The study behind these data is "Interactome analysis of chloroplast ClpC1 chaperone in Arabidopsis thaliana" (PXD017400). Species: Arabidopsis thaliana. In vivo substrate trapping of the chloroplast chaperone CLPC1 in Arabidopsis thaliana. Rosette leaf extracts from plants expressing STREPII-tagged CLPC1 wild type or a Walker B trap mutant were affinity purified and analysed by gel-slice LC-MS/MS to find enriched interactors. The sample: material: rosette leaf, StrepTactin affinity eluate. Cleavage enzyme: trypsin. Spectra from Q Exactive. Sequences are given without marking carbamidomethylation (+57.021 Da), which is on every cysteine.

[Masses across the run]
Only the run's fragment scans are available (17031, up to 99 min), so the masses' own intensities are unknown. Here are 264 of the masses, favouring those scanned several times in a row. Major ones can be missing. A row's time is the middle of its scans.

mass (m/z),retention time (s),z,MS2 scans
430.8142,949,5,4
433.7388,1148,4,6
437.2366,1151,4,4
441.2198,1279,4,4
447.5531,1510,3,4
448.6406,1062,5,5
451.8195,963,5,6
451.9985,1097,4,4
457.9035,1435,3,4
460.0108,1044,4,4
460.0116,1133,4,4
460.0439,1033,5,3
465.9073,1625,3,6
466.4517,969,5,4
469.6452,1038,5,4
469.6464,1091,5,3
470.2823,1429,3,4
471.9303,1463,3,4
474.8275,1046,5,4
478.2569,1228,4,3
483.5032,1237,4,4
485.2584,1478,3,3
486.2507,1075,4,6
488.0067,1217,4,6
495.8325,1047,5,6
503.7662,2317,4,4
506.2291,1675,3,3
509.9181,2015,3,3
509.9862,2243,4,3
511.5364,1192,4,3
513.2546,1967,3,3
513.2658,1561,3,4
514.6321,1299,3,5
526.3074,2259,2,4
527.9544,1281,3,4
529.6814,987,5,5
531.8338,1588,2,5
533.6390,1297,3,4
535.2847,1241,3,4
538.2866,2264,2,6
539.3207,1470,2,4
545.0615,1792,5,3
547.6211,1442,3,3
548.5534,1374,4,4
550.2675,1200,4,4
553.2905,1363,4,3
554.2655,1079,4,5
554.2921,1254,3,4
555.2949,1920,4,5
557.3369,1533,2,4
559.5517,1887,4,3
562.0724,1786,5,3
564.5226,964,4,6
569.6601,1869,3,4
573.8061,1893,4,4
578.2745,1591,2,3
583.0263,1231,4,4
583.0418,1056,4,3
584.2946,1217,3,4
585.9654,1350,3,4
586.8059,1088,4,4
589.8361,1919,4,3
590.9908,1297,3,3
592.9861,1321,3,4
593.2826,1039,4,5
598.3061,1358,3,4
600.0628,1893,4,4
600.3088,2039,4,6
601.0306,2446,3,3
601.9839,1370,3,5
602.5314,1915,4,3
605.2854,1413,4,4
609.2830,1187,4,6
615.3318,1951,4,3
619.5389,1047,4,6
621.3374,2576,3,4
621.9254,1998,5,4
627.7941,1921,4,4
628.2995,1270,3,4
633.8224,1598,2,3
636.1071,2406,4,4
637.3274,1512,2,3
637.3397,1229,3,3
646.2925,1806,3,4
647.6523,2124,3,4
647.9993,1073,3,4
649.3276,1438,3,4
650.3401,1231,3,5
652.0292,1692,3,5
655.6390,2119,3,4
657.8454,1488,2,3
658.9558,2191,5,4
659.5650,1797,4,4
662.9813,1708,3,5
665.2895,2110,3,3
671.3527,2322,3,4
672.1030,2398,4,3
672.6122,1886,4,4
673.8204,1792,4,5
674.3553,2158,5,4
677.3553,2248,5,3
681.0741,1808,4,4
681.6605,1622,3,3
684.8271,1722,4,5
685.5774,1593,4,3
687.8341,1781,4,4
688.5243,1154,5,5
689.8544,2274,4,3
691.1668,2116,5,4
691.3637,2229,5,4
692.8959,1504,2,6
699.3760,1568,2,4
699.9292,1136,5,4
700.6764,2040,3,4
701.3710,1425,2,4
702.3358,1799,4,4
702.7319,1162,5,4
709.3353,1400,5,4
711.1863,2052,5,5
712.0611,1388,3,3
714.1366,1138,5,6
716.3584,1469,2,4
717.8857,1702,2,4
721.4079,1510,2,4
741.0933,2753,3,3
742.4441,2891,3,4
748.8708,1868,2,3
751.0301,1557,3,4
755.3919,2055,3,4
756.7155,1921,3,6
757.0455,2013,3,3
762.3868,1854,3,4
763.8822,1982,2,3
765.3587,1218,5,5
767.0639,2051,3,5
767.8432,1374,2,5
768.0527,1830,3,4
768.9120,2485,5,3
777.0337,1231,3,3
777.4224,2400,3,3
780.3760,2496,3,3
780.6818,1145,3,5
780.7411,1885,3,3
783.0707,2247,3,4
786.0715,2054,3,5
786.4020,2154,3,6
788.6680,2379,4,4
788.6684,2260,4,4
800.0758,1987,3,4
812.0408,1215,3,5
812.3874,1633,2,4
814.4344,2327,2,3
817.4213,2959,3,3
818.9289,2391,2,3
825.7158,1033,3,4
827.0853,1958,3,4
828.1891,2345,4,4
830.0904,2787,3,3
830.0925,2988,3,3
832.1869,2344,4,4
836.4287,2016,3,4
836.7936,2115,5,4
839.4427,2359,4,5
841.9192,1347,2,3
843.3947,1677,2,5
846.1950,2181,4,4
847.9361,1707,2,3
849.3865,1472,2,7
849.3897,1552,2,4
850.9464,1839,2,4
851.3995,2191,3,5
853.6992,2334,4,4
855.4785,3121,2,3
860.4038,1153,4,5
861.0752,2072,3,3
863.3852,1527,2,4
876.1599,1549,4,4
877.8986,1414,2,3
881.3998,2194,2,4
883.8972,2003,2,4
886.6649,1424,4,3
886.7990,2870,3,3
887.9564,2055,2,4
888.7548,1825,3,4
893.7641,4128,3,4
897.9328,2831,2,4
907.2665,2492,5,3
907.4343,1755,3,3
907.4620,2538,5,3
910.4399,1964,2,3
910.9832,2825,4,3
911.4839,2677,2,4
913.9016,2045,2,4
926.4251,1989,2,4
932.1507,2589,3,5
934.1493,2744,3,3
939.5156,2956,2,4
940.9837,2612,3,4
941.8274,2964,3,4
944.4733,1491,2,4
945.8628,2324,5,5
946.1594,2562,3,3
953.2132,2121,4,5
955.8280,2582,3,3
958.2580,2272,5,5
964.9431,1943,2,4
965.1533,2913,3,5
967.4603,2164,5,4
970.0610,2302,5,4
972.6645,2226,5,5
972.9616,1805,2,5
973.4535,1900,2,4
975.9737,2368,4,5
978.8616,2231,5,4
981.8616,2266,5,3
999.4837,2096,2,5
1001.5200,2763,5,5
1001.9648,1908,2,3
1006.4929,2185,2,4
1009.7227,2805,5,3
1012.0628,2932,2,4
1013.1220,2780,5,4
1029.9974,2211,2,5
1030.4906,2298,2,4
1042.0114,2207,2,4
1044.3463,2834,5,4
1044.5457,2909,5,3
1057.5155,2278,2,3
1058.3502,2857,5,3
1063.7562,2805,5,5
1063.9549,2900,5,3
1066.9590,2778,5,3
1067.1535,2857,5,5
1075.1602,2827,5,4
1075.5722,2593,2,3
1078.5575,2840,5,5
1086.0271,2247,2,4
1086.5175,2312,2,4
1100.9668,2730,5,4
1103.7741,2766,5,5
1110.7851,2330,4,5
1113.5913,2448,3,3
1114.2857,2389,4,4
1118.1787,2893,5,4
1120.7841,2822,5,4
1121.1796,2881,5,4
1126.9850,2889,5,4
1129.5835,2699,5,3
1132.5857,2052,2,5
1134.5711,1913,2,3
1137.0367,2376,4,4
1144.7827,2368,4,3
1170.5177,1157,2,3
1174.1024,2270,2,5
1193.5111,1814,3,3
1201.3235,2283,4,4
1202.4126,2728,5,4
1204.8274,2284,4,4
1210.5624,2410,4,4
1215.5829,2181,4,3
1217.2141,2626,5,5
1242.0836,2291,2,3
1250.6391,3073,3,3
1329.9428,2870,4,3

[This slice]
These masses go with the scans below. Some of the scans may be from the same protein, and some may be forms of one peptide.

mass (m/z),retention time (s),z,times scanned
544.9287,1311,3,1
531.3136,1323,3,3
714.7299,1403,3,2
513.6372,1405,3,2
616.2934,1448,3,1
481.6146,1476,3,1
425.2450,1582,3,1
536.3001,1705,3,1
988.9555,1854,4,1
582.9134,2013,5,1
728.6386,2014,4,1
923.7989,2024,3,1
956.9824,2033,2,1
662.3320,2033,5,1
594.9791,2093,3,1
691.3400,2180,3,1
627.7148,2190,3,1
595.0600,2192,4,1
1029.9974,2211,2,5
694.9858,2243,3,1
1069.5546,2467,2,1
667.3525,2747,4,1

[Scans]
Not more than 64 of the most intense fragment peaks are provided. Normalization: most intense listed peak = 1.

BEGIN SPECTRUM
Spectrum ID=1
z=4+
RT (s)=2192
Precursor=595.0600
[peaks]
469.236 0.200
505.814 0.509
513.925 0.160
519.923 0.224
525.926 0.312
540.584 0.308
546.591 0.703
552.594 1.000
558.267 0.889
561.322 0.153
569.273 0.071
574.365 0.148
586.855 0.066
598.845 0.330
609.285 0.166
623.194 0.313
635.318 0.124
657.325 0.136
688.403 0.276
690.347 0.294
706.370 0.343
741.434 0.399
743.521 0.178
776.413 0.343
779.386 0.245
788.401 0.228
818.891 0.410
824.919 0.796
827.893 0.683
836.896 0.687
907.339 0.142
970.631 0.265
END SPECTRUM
Rank 1: FILIGSGNPEEGELRPQLLDR with an aluminium ion in place of three protons (+23.958 Da) (unlocalised) - 40%
Peak labels: 505.81 = y8²⁺ | 525.93 = y13³⁺ | 561.32 = y9-H2O²⁺ | 598.85 = y10²⁺ | 688.40 = b7 | 706.37 = y19³⁺ | 741.43 = y6 | 779.39 = y13-H2O²⁺ | 788.40 = y13²⁺ | 818.89 = b15²⁺ | 836.90 = y14-NH3²⁺

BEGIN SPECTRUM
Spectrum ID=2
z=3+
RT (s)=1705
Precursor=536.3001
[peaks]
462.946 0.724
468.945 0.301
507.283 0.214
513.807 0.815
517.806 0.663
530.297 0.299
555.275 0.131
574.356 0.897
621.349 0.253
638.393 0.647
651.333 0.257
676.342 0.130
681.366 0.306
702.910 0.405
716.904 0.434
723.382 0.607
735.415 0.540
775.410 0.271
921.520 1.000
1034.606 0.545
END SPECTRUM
Rank 1: SDEKLLSVFREGVK - 99%
Peak labels: 468.95 = y12³⁺ | 517.81 = y9²⁺ | 530.30 = prec-H2O³⁺ | 555.28 = b5-H2O | 574.36 = y10²⁺ | 638.39 = y11²⁺ | 681.37 = b12²⁺ | 702.91 = y12²⁺ | 735.42 = y6 | 921.52 = y8 | 1034.61 = y9

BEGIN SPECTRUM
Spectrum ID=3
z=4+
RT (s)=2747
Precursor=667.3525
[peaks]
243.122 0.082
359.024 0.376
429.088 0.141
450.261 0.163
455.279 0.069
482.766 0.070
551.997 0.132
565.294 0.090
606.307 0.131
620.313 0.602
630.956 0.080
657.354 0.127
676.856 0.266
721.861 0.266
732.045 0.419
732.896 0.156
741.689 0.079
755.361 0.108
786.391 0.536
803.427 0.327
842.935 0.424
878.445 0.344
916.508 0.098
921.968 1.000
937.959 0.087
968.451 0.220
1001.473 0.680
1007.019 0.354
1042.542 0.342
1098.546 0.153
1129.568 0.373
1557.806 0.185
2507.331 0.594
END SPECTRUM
Rank 1: LNQVQAGLSALEEALKSGYEDFKR - 90%
Peak labels: 565.29 = y9²⁺ | 657.35 = y11²⁺ | 786.39 = y13²⁺ | 842.94 = y14²⁺ | 878.45 = y15²⁺ | 921.97 = y16²⁺ | 1001.47 = y8 | 1007.02 = y18²⁺ | 1042.54 = y19²⁺ | 1129.57 = y9

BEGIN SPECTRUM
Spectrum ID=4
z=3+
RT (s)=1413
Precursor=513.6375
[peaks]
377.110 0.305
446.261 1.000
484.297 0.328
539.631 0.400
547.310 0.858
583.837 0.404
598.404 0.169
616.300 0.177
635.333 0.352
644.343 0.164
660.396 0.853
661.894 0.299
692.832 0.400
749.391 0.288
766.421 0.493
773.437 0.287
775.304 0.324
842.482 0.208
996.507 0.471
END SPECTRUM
Rank 1: NQKLPANILTPTTK - 90%
Peak labels: 446.26 = y4 | 484.30 = b4 | 547.31 = y5 | 660.40 = y6 | 749.39 = b7-NH3 | 766.42 = b7

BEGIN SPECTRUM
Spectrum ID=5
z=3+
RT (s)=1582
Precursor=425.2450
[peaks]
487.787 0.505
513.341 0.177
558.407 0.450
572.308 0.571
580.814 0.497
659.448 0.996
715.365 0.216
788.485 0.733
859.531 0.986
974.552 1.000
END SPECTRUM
Rank 1: IWDAETGKLLK - 99%
Peak labels: 487.79 = y9²⁺ | 558.41 = y5 | 572.31 = y10-NH3²⁺ | 580.81 = y10²⁺ | 659.45 = y6 | 788.49 = y7 | 859.53 = y8 | 974.55 = y9

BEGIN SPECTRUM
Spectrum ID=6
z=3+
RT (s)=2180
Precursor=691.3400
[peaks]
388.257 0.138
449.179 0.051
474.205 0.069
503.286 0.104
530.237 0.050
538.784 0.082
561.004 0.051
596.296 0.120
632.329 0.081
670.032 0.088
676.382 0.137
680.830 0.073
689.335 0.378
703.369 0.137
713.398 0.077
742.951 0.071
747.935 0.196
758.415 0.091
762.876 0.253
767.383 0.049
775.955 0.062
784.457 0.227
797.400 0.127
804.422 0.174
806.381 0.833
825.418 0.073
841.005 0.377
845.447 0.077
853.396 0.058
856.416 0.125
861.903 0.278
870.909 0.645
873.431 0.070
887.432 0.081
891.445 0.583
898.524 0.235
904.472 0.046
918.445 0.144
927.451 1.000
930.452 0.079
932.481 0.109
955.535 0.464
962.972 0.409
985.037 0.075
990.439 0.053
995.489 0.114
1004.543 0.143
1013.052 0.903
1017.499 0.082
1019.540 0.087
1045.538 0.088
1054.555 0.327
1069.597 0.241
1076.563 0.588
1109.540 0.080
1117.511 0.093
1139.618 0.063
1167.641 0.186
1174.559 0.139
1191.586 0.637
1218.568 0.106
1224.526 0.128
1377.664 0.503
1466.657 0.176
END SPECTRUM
Rank 1: FALESFWDGKSTAEDLQK - 99%
Peak labels: 388.26 = y3 | 503.29 = y4 | 538.78 = y10²⁺ | 596.30 = y11²⁺ | 632.33 = y5 | 680.83 = y12-NH3²⁺ | 689.34 = y12²⁺ | 703.37 = y6 | 762.88 = y13²⁺ | 804.42 = y7 | 806.38 = y14²⁺ | 861.90 = y15-H2O²⁺ | 870.91 = y15²⁺ | 873.43 = y8-H2O | 891.45 = y8 | 918.45 = y16-H2O²⁺ | 927.45 = y16²⁺ | 962.97 = y17²⁺ | 1019.54 = y9 | 1076.56 = y10 | 1174.56 = y11-NH3 | 1191.59 = y11 | 1377.66 = y12

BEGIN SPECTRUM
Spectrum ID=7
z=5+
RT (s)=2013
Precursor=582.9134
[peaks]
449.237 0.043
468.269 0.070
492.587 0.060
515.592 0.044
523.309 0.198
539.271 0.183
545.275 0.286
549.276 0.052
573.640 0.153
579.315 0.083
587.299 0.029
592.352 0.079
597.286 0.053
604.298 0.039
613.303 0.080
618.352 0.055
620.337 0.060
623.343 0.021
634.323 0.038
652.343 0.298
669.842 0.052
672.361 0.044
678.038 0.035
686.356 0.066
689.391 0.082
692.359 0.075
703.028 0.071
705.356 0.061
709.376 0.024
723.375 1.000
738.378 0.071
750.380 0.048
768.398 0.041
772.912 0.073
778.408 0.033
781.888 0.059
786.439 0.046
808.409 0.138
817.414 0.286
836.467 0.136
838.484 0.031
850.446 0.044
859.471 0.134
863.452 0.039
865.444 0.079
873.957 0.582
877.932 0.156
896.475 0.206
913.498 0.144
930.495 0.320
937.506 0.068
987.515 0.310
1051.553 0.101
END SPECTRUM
Rank 1: HLKFNEQAEQIHSAIINTIAEGKYR - 99%
Peak labels: 449.24 = b7²⁺ | 492.59 = b12³⁺ | 523.31 = y4 | 545.28 = b14³⁺ | 549.28 = b9²⁺ | 579.32 = prec-H2O⁵⁺ | 604.30 = b10-H2O²⁺ | 613.30 = b10²⁺ | 634.32 = y5-H2O | 652.34 = y5 | 669.84 = b11²⁺ | 692.36 = b18³⁺ | 705.36 = y6-H2O | 723.38 = y6 | 738.38 = b12²⁺ | 778.41 = y14-NH3²⁺ | 781.89 = b13²⁺ | 808.41 = b14-H2O²⁺ | 817.41 = b14²⁺ | 836.47 = y7 | 865.44 = b15-NH3²⁺ | 873.96 = b15²⁺ | 930.50 = b16²⁺ | 937.51 = y8 | 987.52 = b17²⁺ | 1051.55 = y9

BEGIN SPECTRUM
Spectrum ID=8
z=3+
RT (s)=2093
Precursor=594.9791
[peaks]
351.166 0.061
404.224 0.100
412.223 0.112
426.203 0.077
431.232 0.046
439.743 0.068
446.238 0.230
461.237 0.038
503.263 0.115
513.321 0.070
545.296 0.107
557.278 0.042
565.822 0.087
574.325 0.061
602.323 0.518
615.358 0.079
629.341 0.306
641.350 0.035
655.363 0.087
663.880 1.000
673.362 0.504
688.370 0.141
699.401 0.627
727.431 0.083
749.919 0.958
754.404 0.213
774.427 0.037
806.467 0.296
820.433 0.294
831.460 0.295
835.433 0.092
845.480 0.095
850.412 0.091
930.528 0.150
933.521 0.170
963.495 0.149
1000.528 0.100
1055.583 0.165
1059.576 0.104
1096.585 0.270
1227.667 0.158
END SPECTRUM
Rank 1: AGFPEGKYLFAGVVDGR - 99%
Peak labels: 412.22 = internal-PEGK | 446.24 = y4 | 545.30 = y5 | 602.32 = y6 | 641.35 = y12²⁺ | 655.36 = y7-H2O | 673.36 = y7 | 688.37 = internal-PEGKYL | 754.40 = y14²⁺ | 820.43 = y8 | 850.41 = b8 | 933.52 = y9 | 963.50 = b9 | 1096.59 = y10

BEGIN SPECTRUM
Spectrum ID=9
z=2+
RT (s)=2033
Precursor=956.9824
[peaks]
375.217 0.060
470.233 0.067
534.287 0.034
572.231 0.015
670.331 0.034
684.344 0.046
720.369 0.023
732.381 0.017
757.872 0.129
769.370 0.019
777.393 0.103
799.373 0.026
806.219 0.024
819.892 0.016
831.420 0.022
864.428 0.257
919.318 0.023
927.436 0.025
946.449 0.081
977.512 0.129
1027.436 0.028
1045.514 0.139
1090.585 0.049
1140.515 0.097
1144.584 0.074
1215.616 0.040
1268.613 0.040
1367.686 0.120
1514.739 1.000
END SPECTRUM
Rank 1: GIDLPSDAVVDDNNIKVE - 90%
Peak labels: 375.22 = y3 | 757.87 = y14²⁺ | 769.37 = b8 | 831.42 = y7 | 946.45 = y8 | 1045.51 = y9 | 1144.58 = y10 | 1215.62 = y11 | 1514.74 = y14

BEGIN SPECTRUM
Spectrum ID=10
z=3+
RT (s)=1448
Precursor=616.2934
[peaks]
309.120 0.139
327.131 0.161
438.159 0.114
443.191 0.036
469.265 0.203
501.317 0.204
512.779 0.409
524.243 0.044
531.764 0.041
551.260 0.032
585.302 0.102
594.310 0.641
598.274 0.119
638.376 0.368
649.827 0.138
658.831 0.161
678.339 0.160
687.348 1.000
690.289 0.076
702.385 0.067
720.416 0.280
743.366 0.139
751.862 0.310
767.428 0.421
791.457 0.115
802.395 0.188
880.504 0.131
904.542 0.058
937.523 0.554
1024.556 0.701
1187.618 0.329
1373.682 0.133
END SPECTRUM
Rank 1: ENTEGEYSGLEHQVVR - 99%
Peak labels: 327.13 = b3-H2O | 469.27 = y8²⁺ | 501.32 = y4 | 512.78 = y9²⁺ | 585.30 = y10-H2O²⁺ | 594.31 = y10²⁺ | 638.38 = y5 | 649.83 = y11-H2O²⁺ | 658.83 = y11²⁺ | 678.34 = y12-H2O²⁺ | 687.35 = y12²⁺ | 743.37 = y13-NH3²⁺ | 751.86 = y13²⁺ | 767.43 = y6 | 802.40 = y14²⁺ | 880.50 = y7 | 937.52 = y8 | 1024.56 = y9 | 1187.62 = y10 | 1373.68 = y12

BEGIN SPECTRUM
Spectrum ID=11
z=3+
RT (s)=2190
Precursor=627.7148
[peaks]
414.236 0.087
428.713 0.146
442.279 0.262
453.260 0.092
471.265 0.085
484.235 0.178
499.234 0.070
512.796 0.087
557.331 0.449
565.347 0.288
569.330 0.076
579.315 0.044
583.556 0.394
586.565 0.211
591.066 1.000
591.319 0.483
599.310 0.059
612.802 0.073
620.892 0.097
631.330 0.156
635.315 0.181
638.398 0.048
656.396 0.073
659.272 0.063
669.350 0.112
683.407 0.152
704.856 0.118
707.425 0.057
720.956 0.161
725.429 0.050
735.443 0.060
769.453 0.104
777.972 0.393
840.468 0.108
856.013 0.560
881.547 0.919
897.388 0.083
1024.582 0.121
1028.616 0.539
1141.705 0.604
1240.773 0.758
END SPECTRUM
Rank 1: AVGVNSIVLFPKVPEALK - 99%
Peak labels: 414.24 = internal-VNSI | 557.33 = y5 | 620.89 = y11²⁺ | 638.40 = y6-H2O | 656.40 = y6 | 720.96 = y13²⁺ | 769.45 = y14-NH3²⁺ | 777.97 = y14²⁺ | 856.01 = y16²⁺ | 881.55 = y8 | 1028.62 = y9 | 1141.71 = y10 | 1240.77 = y11

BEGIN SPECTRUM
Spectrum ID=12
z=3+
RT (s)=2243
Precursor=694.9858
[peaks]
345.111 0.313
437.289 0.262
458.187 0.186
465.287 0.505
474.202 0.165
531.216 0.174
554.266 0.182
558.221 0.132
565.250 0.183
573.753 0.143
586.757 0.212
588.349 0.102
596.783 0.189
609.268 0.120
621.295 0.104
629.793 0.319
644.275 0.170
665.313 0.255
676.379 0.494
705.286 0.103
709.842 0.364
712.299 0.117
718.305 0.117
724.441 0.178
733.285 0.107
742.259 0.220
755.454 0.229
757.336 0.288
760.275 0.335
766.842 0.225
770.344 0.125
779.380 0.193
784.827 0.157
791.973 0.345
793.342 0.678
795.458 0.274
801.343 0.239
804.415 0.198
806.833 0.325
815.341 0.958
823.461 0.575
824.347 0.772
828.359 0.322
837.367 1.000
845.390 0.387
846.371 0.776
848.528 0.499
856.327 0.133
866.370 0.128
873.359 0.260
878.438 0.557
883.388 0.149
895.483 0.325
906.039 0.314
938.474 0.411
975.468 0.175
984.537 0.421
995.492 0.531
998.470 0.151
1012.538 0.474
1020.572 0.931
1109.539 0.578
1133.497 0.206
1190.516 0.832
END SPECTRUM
Rank 1: no reliable match

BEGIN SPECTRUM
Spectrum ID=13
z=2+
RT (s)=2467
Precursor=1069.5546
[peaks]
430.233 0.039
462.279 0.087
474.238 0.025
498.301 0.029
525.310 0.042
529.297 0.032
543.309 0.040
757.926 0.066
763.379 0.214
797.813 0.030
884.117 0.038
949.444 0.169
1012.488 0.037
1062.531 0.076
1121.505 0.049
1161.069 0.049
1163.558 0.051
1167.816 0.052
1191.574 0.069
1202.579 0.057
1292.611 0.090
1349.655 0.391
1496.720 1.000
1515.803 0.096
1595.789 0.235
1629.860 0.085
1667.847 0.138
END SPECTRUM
Rank 1: VIATSAVFGTEIWPAAEYGR - 90%
Peak labels: 525.31 = b6-H2O | 543.31 = b6 | 763.38 = y7 | 949.44 = y8 | 1062.53 = y9 | 1191.57 = y10 | 1292.61 = y11 | 1349.66 = y12 | 1496.72 = y13 | 1595.79 = y14

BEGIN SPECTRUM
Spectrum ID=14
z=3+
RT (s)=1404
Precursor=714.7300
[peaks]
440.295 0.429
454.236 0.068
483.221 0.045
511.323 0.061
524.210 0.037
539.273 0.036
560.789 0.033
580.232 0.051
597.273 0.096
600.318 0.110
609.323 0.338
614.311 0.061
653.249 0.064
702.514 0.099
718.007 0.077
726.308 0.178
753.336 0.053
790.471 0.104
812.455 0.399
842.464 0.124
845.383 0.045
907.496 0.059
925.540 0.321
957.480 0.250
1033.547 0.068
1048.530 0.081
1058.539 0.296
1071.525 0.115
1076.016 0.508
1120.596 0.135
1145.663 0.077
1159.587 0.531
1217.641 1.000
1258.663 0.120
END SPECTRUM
Rank 1: KAEPSTVVLPSNESSDKLLK - 90%
Peak labels: 560.79 = y10²⁺ | 600.32 = y11-H2O²⁺ | 609.32 = y11²⁺ | 614.31 = b6 | 790.47 = y7 | 812.46 = b8 | 907.50 = y17²⁺ | 925.54 = b9 | 1033.55 = y9 | 1120.60 = y10 | 1217.64 = y11

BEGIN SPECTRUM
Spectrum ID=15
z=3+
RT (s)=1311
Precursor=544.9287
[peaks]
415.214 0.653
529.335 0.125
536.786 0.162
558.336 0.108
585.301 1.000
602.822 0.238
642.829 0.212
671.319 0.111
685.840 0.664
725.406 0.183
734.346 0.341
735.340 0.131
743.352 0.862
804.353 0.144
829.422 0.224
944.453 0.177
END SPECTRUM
Rank 1: FDSNPKDFRDTYK - 90%
Peak labels: 415.21 = y6²⁺ | 585.30 = y9²⁺ | 671.32 = b6-H2O | 685.84 = y11²⁺ | 734.35 = y12-H2O²⁺ | 743.35 = y12²⁺ | 804.35 = b7 | 829.42 = y6 | 944.45 = y7

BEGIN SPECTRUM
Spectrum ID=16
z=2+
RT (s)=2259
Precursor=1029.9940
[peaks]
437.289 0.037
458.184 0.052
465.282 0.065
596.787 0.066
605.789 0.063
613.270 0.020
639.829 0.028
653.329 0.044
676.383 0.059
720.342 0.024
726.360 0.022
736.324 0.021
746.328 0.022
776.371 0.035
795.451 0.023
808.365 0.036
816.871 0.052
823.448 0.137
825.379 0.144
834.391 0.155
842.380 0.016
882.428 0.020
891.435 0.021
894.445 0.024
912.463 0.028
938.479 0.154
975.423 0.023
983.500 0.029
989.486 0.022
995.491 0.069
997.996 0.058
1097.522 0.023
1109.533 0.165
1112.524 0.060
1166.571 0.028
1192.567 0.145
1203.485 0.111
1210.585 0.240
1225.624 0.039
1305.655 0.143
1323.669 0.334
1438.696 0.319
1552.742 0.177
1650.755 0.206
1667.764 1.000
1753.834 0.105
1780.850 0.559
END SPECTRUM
Rank 1: unassigned

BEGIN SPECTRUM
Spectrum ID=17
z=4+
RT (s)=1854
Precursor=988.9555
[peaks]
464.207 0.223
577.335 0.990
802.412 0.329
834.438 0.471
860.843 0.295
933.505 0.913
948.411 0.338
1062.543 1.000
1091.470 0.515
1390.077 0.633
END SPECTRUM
Rank 1: ASETESSAKAEAGGDGEEEEKYETYEIEVEQPYGLK - 60%
Peak labels: 577.34 = y5 | 834.44 = y7 | 933.51 = y8 | 1062.54 = y9 | 1091.47 = b11

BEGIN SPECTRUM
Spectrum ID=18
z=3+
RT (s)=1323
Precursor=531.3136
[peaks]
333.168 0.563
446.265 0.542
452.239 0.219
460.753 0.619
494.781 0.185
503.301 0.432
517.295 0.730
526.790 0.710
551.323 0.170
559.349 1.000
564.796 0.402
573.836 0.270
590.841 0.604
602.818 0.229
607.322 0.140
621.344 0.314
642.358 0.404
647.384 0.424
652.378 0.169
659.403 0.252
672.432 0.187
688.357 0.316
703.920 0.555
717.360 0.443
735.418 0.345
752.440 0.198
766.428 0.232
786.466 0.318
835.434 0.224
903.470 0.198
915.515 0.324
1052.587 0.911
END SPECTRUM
Rank 1: ANLIKHENIIIDAK - 99%
Peak labels: 446.27 = y4 | 452.24 = b8-NH3²⁺ | 460.75 = b8²⁺ | 517.30 = b9²⁺ | 526.79 = y9²⁺ | 559.35 = y5 | 573.84 = b10²⁺ | 590.84 = y10²⁺ | 647.38 = y11²⁺ | 659.40 = b6-H2O | 672.43 = y6 | 703.92 = y12²⁺ | 752.44 = y13-NH3²⁺ | 786.47 = y7 | 903.47 = b8-NH3 | 915.52 = y8 | 1052.59 = y9

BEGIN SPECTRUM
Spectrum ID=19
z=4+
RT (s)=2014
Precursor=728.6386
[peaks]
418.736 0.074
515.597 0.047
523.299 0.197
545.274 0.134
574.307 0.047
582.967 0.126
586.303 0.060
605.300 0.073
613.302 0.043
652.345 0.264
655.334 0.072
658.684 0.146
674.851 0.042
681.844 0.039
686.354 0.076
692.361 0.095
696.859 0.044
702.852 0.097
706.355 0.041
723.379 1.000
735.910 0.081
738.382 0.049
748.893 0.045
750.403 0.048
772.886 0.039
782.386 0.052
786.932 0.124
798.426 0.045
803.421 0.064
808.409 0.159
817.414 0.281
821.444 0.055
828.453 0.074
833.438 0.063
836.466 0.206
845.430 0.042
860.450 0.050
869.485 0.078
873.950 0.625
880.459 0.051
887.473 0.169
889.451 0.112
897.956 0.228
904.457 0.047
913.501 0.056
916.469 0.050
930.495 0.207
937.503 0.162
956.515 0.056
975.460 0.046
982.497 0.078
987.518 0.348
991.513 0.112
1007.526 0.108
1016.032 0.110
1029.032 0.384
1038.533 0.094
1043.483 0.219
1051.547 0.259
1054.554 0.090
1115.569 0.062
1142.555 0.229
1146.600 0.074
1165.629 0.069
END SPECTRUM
Rank 1: HLKFNEQAEQIHSAIINTIAEGKYR as its M+1 isotope - 99%
Peak labels: 418.74 = y7²⁺ | 523.30 = y4 | 545.27 = b14³⁺ | 574.31 = y10-NH3²⁺ | 582.97 = b15³⁺ | 613.30 = b10²⁺ | 652.35 = y5 | 658.68 = b17³⁺ | 692.36 = b18³⁺ | 706.36 = y6-NH3 | 723.38 = y6 | 738.38 = b12²⁺ | 772.89 = b13-H2O²⁺ | 786.93 = y14²⁺ | 808.41 = b14-H2O²⁺ | 817.41 = b14²⁺ | 836.47 = y7 | 873.95 = b15²⁺ | 887.47 = y23³⁺ | 930.50 = b16²⁺ | 937.50 = y8 | 987.52 = b17²⁺ | 1007.53 = y18²⁺ | 1029.03 = b18-H2O²⁺ | 1051.55 = y9

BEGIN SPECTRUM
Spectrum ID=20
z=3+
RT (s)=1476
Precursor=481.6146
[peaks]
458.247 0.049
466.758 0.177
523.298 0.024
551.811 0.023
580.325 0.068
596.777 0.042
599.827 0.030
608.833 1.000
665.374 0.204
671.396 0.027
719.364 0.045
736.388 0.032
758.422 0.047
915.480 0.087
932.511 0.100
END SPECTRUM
Rank 1: IIGGGLPVGAYGGRR - 99%
Peak labels: 458.25 = y9-NH3²⁺ | 466.76 = y9²⁺ | 523.30 = y10²⁺ | 551.81 = y11²⁺ | 580.33 = y12²⁺ | 608.83 = y13²⁺ | 665.37 = y14²⁺ | 719.36 = y7-NH3 | 736.39 = y7 | 915.48 = y9-NH3 | 932.51 = y9

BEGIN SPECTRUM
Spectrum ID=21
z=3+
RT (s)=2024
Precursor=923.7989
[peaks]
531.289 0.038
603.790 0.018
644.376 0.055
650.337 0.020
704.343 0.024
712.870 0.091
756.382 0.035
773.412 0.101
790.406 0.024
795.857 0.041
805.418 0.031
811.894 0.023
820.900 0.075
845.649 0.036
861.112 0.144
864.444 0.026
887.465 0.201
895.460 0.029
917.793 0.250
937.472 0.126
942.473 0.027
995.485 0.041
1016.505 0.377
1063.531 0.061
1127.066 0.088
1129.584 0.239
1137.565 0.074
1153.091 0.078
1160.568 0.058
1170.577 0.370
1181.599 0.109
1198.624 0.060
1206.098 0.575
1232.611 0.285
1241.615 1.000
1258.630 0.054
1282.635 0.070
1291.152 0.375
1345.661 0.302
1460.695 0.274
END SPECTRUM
Rank 1: STVAASTRYPFKDSEIENELNELR - 99%
Peak labels: 531.29 = y4 | 644.38 = y5 | 704.34 = b13-NH3²⁺ | 712.87 = b13²⁺ | 756.38 = b14²⁺ | 773.41 = y6 | 811.89 = b15-H2O²⁺ | 820.90 = b15²⁺ | 887.47 = y7 | 917.79 = prec-H2O³⁺ | 937.47 = b9 | 1016.51 = y8 | 1127.07 = y18²⁺ | 1129.58 = y9 | 1170.58 = y19²⁺ | 1181.60 = b11 | 1206.10 = y20²⁺ | 1232.61 = y21-H2O²⁺ | 1241.62 = b22²⁺ | 1258.63 = y10 | 1282.64 = y22-NH3²⁺ | 1291.15 = y22²⁺ | 1345.66 = y11 | 1460.70 = y12

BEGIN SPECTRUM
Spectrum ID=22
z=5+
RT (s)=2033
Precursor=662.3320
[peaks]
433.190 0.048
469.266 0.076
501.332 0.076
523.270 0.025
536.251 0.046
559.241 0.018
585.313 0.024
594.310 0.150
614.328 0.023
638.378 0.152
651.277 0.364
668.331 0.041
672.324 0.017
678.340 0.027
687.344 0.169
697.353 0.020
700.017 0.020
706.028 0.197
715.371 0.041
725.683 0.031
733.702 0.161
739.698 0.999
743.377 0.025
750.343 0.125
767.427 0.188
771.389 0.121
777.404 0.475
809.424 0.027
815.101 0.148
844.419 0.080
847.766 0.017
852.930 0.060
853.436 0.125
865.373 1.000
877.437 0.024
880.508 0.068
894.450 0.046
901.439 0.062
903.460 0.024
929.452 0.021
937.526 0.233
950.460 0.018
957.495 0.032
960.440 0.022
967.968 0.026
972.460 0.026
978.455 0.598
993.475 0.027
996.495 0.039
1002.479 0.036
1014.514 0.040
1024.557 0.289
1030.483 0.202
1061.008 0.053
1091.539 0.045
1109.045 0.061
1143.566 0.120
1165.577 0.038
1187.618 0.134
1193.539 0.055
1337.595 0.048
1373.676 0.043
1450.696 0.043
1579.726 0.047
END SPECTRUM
Relative to scan 10, this peptide measures about 1460.77 Da heavier. The peaks in common include that scan's y7, y8, y8²⁺, y9, y10, y10²⁺, y12 and y12²⁺.
Rank 1: TRYDDVDLITIRENTEGEYSGLEHQVVR - 99%
Peak labels: 433.19 = b7²⁺ | 469.27 = y8²⁺ | 536.25 = b4 | 585.31 = y10-H2O²⁺ | 594.31 = y10²⁺ | 638.38 = y5 | 651.28 = b5 | 668.33 = y17³⁺ | 678.34 = y12-H2O²⁺ | 687.34 = y12²⁺ | 706.03 = y18³⁺ | 739.70 = y19³⁺ | 750.34 = b6 | 767.43 = y6 | 777.40 = y20³⁺ | 815.10 = y21³⁺ | 844.42 = b14-NH3²⁺ | 852.93 = b14²⁺ | 853.44 = y22³⁺ | 865.37 = b7 | 880.51 = y7 | 894.45 = b15-H2O²⁺ | 903.46 = b15²⁺ | 937.53 = y8 | 950.46 = a8 | 960.44 = b8-H2O | 967.97 = b16²⁺ | 978.46 = b8 | 993.48 = y17-NH3²⁺ | 996.50 = b17²⁺ | 1024.56 = y9 | 1061.01 = b18²⁺ | 1091.54 = b9 | 1109.05 = y19²⁺ | 1165.58 = y20²⁺ | 1187.62 = y10 | 1373.68 = y12

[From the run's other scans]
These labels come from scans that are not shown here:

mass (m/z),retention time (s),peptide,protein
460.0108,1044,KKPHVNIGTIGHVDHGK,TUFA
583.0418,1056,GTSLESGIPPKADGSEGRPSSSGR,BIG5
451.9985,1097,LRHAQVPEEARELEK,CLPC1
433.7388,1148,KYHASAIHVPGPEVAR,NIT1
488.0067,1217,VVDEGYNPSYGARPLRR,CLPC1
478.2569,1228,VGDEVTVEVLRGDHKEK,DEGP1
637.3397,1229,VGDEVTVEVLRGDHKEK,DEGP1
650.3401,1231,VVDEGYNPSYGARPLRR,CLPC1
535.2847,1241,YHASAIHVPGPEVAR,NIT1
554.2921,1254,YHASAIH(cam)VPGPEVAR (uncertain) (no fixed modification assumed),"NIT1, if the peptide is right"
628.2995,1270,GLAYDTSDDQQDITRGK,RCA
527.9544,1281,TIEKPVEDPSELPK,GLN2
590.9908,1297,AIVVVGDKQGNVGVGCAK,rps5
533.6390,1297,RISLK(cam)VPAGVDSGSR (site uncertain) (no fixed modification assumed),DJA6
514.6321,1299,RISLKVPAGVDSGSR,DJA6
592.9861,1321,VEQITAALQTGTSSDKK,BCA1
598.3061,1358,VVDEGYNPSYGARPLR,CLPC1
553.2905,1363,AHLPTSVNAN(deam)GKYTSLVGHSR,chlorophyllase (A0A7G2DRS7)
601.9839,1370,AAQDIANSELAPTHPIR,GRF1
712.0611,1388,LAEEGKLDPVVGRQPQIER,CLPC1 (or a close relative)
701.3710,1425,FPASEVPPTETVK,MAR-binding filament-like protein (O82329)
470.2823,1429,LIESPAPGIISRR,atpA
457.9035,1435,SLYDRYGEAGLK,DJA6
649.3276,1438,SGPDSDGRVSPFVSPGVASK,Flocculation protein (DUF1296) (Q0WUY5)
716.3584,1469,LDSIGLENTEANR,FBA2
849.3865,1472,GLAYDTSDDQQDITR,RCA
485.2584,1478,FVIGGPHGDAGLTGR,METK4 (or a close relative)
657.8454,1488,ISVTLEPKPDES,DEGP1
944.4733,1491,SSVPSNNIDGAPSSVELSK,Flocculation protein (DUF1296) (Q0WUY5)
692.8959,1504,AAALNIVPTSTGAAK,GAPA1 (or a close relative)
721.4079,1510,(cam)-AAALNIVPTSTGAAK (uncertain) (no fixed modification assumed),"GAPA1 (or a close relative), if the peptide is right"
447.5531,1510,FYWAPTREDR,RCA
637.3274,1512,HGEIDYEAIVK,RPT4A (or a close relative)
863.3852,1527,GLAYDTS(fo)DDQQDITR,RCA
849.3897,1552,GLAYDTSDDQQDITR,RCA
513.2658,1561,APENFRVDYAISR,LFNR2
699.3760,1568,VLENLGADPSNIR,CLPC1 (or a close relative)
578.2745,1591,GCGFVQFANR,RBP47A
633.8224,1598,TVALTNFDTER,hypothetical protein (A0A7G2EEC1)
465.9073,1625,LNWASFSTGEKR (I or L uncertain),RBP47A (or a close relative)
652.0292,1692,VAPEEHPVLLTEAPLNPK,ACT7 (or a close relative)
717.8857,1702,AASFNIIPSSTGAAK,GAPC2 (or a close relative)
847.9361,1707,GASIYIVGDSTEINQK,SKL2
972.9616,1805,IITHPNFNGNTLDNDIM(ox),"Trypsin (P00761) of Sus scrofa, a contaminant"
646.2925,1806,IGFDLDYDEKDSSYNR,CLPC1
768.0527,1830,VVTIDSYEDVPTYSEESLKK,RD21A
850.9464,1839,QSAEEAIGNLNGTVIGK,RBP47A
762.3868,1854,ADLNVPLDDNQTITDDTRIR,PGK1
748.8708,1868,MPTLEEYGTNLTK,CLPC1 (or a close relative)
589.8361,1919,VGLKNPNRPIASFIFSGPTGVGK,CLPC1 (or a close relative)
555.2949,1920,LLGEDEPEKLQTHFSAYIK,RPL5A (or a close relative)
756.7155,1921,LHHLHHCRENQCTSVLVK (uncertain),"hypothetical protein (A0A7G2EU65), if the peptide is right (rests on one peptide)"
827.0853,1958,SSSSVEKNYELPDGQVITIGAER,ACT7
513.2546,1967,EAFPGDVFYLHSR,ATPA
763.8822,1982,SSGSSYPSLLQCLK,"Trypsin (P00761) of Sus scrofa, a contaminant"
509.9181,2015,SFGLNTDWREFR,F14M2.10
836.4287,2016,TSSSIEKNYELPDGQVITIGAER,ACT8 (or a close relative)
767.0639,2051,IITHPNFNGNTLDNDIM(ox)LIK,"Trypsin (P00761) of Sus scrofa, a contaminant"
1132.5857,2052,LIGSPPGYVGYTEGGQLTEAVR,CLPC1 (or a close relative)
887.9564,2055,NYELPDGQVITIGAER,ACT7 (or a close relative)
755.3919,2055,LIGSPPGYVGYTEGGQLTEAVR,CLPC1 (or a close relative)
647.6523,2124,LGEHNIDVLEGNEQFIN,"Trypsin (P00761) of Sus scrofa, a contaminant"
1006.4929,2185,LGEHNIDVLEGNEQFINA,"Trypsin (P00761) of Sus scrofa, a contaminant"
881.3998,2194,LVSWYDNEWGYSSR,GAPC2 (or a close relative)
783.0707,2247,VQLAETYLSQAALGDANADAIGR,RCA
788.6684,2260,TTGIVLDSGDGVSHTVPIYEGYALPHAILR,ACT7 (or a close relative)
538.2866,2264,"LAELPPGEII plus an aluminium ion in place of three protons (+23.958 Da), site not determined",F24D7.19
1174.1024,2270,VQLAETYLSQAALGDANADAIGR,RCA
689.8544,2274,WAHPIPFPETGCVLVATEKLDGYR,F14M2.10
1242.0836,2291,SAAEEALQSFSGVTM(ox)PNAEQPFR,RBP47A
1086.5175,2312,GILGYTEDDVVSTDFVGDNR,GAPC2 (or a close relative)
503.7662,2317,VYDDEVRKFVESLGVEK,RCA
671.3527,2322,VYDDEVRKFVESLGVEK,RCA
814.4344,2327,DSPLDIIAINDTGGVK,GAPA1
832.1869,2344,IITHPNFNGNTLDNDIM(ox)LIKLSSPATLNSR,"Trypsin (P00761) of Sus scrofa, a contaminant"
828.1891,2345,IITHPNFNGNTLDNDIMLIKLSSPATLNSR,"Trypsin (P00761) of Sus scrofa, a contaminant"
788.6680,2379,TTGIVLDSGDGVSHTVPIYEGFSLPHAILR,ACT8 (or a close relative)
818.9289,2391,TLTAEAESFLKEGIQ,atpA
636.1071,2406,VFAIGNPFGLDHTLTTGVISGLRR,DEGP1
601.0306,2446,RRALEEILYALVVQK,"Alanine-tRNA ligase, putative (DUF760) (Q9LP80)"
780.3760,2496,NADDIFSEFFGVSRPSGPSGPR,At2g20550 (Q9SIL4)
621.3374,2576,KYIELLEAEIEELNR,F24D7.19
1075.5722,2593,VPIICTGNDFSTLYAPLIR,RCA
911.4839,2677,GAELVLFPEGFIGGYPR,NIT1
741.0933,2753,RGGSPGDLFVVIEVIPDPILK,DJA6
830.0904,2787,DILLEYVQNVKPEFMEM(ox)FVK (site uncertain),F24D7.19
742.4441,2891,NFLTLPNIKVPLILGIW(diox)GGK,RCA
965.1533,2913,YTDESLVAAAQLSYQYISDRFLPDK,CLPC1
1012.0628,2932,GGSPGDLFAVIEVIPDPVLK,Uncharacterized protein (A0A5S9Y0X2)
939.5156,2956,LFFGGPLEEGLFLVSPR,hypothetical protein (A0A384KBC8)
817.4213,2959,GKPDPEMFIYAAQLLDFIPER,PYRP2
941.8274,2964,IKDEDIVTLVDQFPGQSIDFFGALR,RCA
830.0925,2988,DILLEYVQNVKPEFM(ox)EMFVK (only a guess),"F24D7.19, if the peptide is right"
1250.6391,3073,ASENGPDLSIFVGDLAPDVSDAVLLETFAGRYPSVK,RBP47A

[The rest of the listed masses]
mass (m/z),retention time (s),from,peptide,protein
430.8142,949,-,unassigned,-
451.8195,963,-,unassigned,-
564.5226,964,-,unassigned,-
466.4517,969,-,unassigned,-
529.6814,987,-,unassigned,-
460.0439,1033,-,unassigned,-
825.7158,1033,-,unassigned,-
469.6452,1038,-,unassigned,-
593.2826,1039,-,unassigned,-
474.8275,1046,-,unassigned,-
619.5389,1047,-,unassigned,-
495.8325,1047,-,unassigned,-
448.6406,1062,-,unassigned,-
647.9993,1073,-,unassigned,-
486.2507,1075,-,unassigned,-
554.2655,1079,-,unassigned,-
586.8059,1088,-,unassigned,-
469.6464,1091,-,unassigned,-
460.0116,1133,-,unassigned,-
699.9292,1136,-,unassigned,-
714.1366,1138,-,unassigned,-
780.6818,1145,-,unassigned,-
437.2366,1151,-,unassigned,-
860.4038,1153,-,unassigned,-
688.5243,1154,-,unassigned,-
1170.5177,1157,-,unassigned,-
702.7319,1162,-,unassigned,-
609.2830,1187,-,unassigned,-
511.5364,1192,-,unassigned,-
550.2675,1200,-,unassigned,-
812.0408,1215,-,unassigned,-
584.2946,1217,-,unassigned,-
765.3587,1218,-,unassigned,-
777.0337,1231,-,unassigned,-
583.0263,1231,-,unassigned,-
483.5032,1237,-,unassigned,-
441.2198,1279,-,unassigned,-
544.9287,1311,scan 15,FDSNPKDFRDTYK,CHLI1
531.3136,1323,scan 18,ANLIKHENIIIDAK,At2g19940
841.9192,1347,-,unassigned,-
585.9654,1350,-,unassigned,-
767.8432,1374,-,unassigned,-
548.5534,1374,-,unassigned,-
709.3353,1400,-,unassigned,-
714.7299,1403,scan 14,KAEPSTVVLPSNESSDKLLK,EMB2761
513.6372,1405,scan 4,NQKLPANILTPTTK,PUR7
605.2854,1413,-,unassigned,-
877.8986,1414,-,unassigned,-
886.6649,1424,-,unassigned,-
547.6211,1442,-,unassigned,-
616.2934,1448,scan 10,ENTEGEYSGLEHQVVR,IDH5
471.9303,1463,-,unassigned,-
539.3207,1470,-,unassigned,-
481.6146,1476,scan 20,IIGGGLPVGAYGGRR,GSA1 (or a close relative)
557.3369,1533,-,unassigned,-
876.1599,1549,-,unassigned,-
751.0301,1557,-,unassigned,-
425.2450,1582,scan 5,IWDAETGKLLK,TIF3I1
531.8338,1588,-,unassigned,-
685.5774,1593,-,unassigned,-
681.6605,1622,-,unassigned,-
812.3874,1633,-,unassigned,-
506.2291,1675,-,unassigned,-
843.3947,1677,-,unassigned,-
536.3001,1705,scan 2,SDEKLLSVFREGVK,MS1 (or a close relative)
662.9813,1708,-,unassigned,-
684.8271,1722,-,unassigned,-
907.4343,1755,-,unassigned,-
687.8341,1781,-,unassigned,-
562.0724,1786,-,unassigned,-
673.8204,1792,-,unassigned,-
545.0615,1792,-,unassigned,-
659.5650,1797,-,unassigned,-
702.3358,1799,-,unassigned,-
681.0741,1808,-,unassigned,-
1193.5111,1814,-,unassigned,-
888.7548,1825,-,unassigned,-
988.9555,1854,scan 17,ASETESSAKAEAGGDGEEEEKYETYEIEVEQPYGLK (uncertain),"MET1, if the peptide is right"
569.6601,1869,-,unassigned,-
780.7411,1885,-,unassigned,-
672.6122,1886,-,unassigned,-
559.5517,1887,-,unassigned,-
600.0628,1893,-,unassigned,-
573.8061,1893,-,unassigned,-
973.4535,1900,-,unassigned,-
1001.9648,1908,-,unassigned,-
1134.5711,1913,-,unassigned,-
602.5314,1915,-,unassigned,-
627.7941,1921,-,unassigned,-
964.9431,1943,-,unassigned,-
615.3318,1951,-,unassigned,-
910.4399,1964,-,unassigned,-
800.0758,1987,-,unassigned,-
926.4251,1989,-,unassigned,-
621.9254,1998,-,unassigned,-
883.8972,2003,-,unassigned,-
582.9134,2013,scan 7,HLKFNEQAEQIHSAIINTIAEGKYR,IDH5
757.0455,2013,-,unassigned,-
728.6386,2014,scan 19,HLKFNEQAEQIHSAIINTIAEGKYR as its M+1 isotope,IDH5
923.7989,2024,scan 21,STVAASTRYPFKDSEIENELNELR,VIPP1
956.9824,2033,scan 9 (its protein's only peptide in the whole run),GIDLPSDAVVDDNNIKVE,At5g64460 (rests on one peptide)
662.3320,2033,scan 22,TRYDDVDLITIRENTEGEYSGLEHQVVR,IDH5
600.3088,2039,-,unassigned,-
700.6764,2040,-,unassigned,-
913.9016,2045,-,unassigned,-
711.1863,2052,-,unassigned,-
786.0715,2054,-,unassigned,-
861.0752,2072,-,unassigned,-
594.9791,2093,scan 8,AGFPEGKYLFAGVVDGR,MS1
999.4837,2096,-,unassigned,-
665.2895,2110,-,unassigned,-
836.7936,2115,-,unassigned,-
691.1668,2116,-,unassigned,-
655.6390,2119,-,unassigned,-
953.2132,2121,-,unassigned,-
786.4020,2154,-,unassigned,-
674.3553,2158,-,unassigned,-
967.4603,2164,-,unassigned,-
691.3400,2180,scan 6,FALESFWDGKSTAEDLQK,MS1
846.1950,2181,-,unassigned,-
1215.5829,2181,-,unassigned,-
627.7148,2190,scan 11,AVGVNSIVLFPKVPEALK,HEMB1
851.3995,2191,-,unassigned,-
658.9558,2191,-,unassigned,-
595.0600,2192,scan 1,"FILIGSGNPEEGELRPQLLDR plus an aluminium ion in place of three protons (+23.958 Da), site not determined (only a guess)","CHLI1 (or a close relative), if the peptide is right"
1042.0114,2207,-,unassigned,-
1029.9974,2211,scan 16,unassigned,-
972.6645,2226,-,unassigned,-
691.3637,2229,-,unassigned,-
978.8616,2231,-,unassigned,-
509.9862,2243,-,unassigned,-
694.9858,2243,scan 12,unassigned,-
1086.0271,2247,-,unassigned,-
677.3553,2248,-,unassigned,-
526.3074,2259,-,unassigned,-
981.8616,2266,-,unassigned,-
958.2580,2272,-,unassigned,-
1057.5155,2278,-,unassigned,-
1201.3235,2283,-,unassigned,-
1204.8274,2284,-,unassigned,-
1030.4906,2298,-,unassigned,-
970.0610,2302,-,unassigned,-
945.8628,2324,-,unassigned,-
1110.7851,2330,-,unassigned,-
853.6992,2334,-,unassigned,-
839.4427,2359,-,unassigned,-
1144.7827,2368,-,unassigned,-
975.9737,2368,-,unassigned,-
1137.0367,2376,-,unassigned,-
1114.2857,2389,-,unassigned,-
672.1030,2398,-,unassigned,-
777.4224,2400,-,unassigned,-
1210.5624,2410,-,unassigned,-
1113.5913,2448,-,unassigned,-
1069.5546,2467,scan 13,VIATSAVFGTEIWPAAEYGR,MET1
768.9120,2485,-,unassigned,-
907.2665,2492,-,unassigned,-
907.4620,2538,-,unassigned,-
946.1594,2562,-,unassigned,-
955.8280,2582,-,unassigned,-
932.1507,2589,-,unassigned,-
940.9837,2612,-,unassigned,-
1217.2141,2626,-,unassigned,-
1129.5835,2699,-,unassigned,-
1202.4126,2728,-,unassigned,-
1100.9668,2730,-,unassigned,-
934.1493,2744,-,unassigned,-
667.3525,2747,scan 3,LNQVQAGLSALEEALKSGYEDFKR,MET1
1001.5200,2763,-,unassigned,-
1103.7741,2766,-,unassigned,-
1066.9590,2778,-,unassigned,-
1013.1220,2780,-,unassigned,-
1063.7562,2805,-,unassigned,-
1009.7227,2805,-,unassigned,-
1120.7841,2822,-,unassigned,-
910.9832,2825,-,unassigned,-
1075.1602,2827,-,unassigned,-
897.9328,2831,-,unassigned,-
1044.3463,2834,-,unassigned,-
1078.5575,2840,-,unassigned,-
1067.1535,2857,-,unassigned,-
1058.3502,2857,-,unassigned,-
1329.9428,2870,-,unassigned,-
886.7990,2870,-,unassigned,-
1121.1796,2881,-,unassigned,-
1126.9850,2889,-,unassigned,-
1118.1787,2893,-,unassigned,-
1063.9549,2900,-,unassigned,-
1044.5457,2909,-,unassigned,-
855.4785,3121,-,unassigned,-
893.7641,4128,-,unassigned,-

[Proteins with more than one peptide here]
- Scans 2, 6 and 8: 3 peptides of 5-methyltetrahydropteroyltriglutamate--homocysteine methyltransferase 1 (MS1, O50008). These scans cover residues 19-36, 280-296 and 675-688 of its 765 residues. 1 of the peptides could also come from a close relative.
- Scans 3 and 13: 2 peptides of Protein MET1, chloroplastic (MET1, Q94BS2). These scans cover residues 132-151 and 267-290 of its 335 residues. Scan 17 may belong here too.
- Scans 7, 10, 19 and 22: 3 peptides of Isocitrate dehydrogenase [NAD] catalytic subunit 5, mitochondrial (IDH5, Q945K7). These scans cover residues 147-174 and 329-353 of its 374 residues.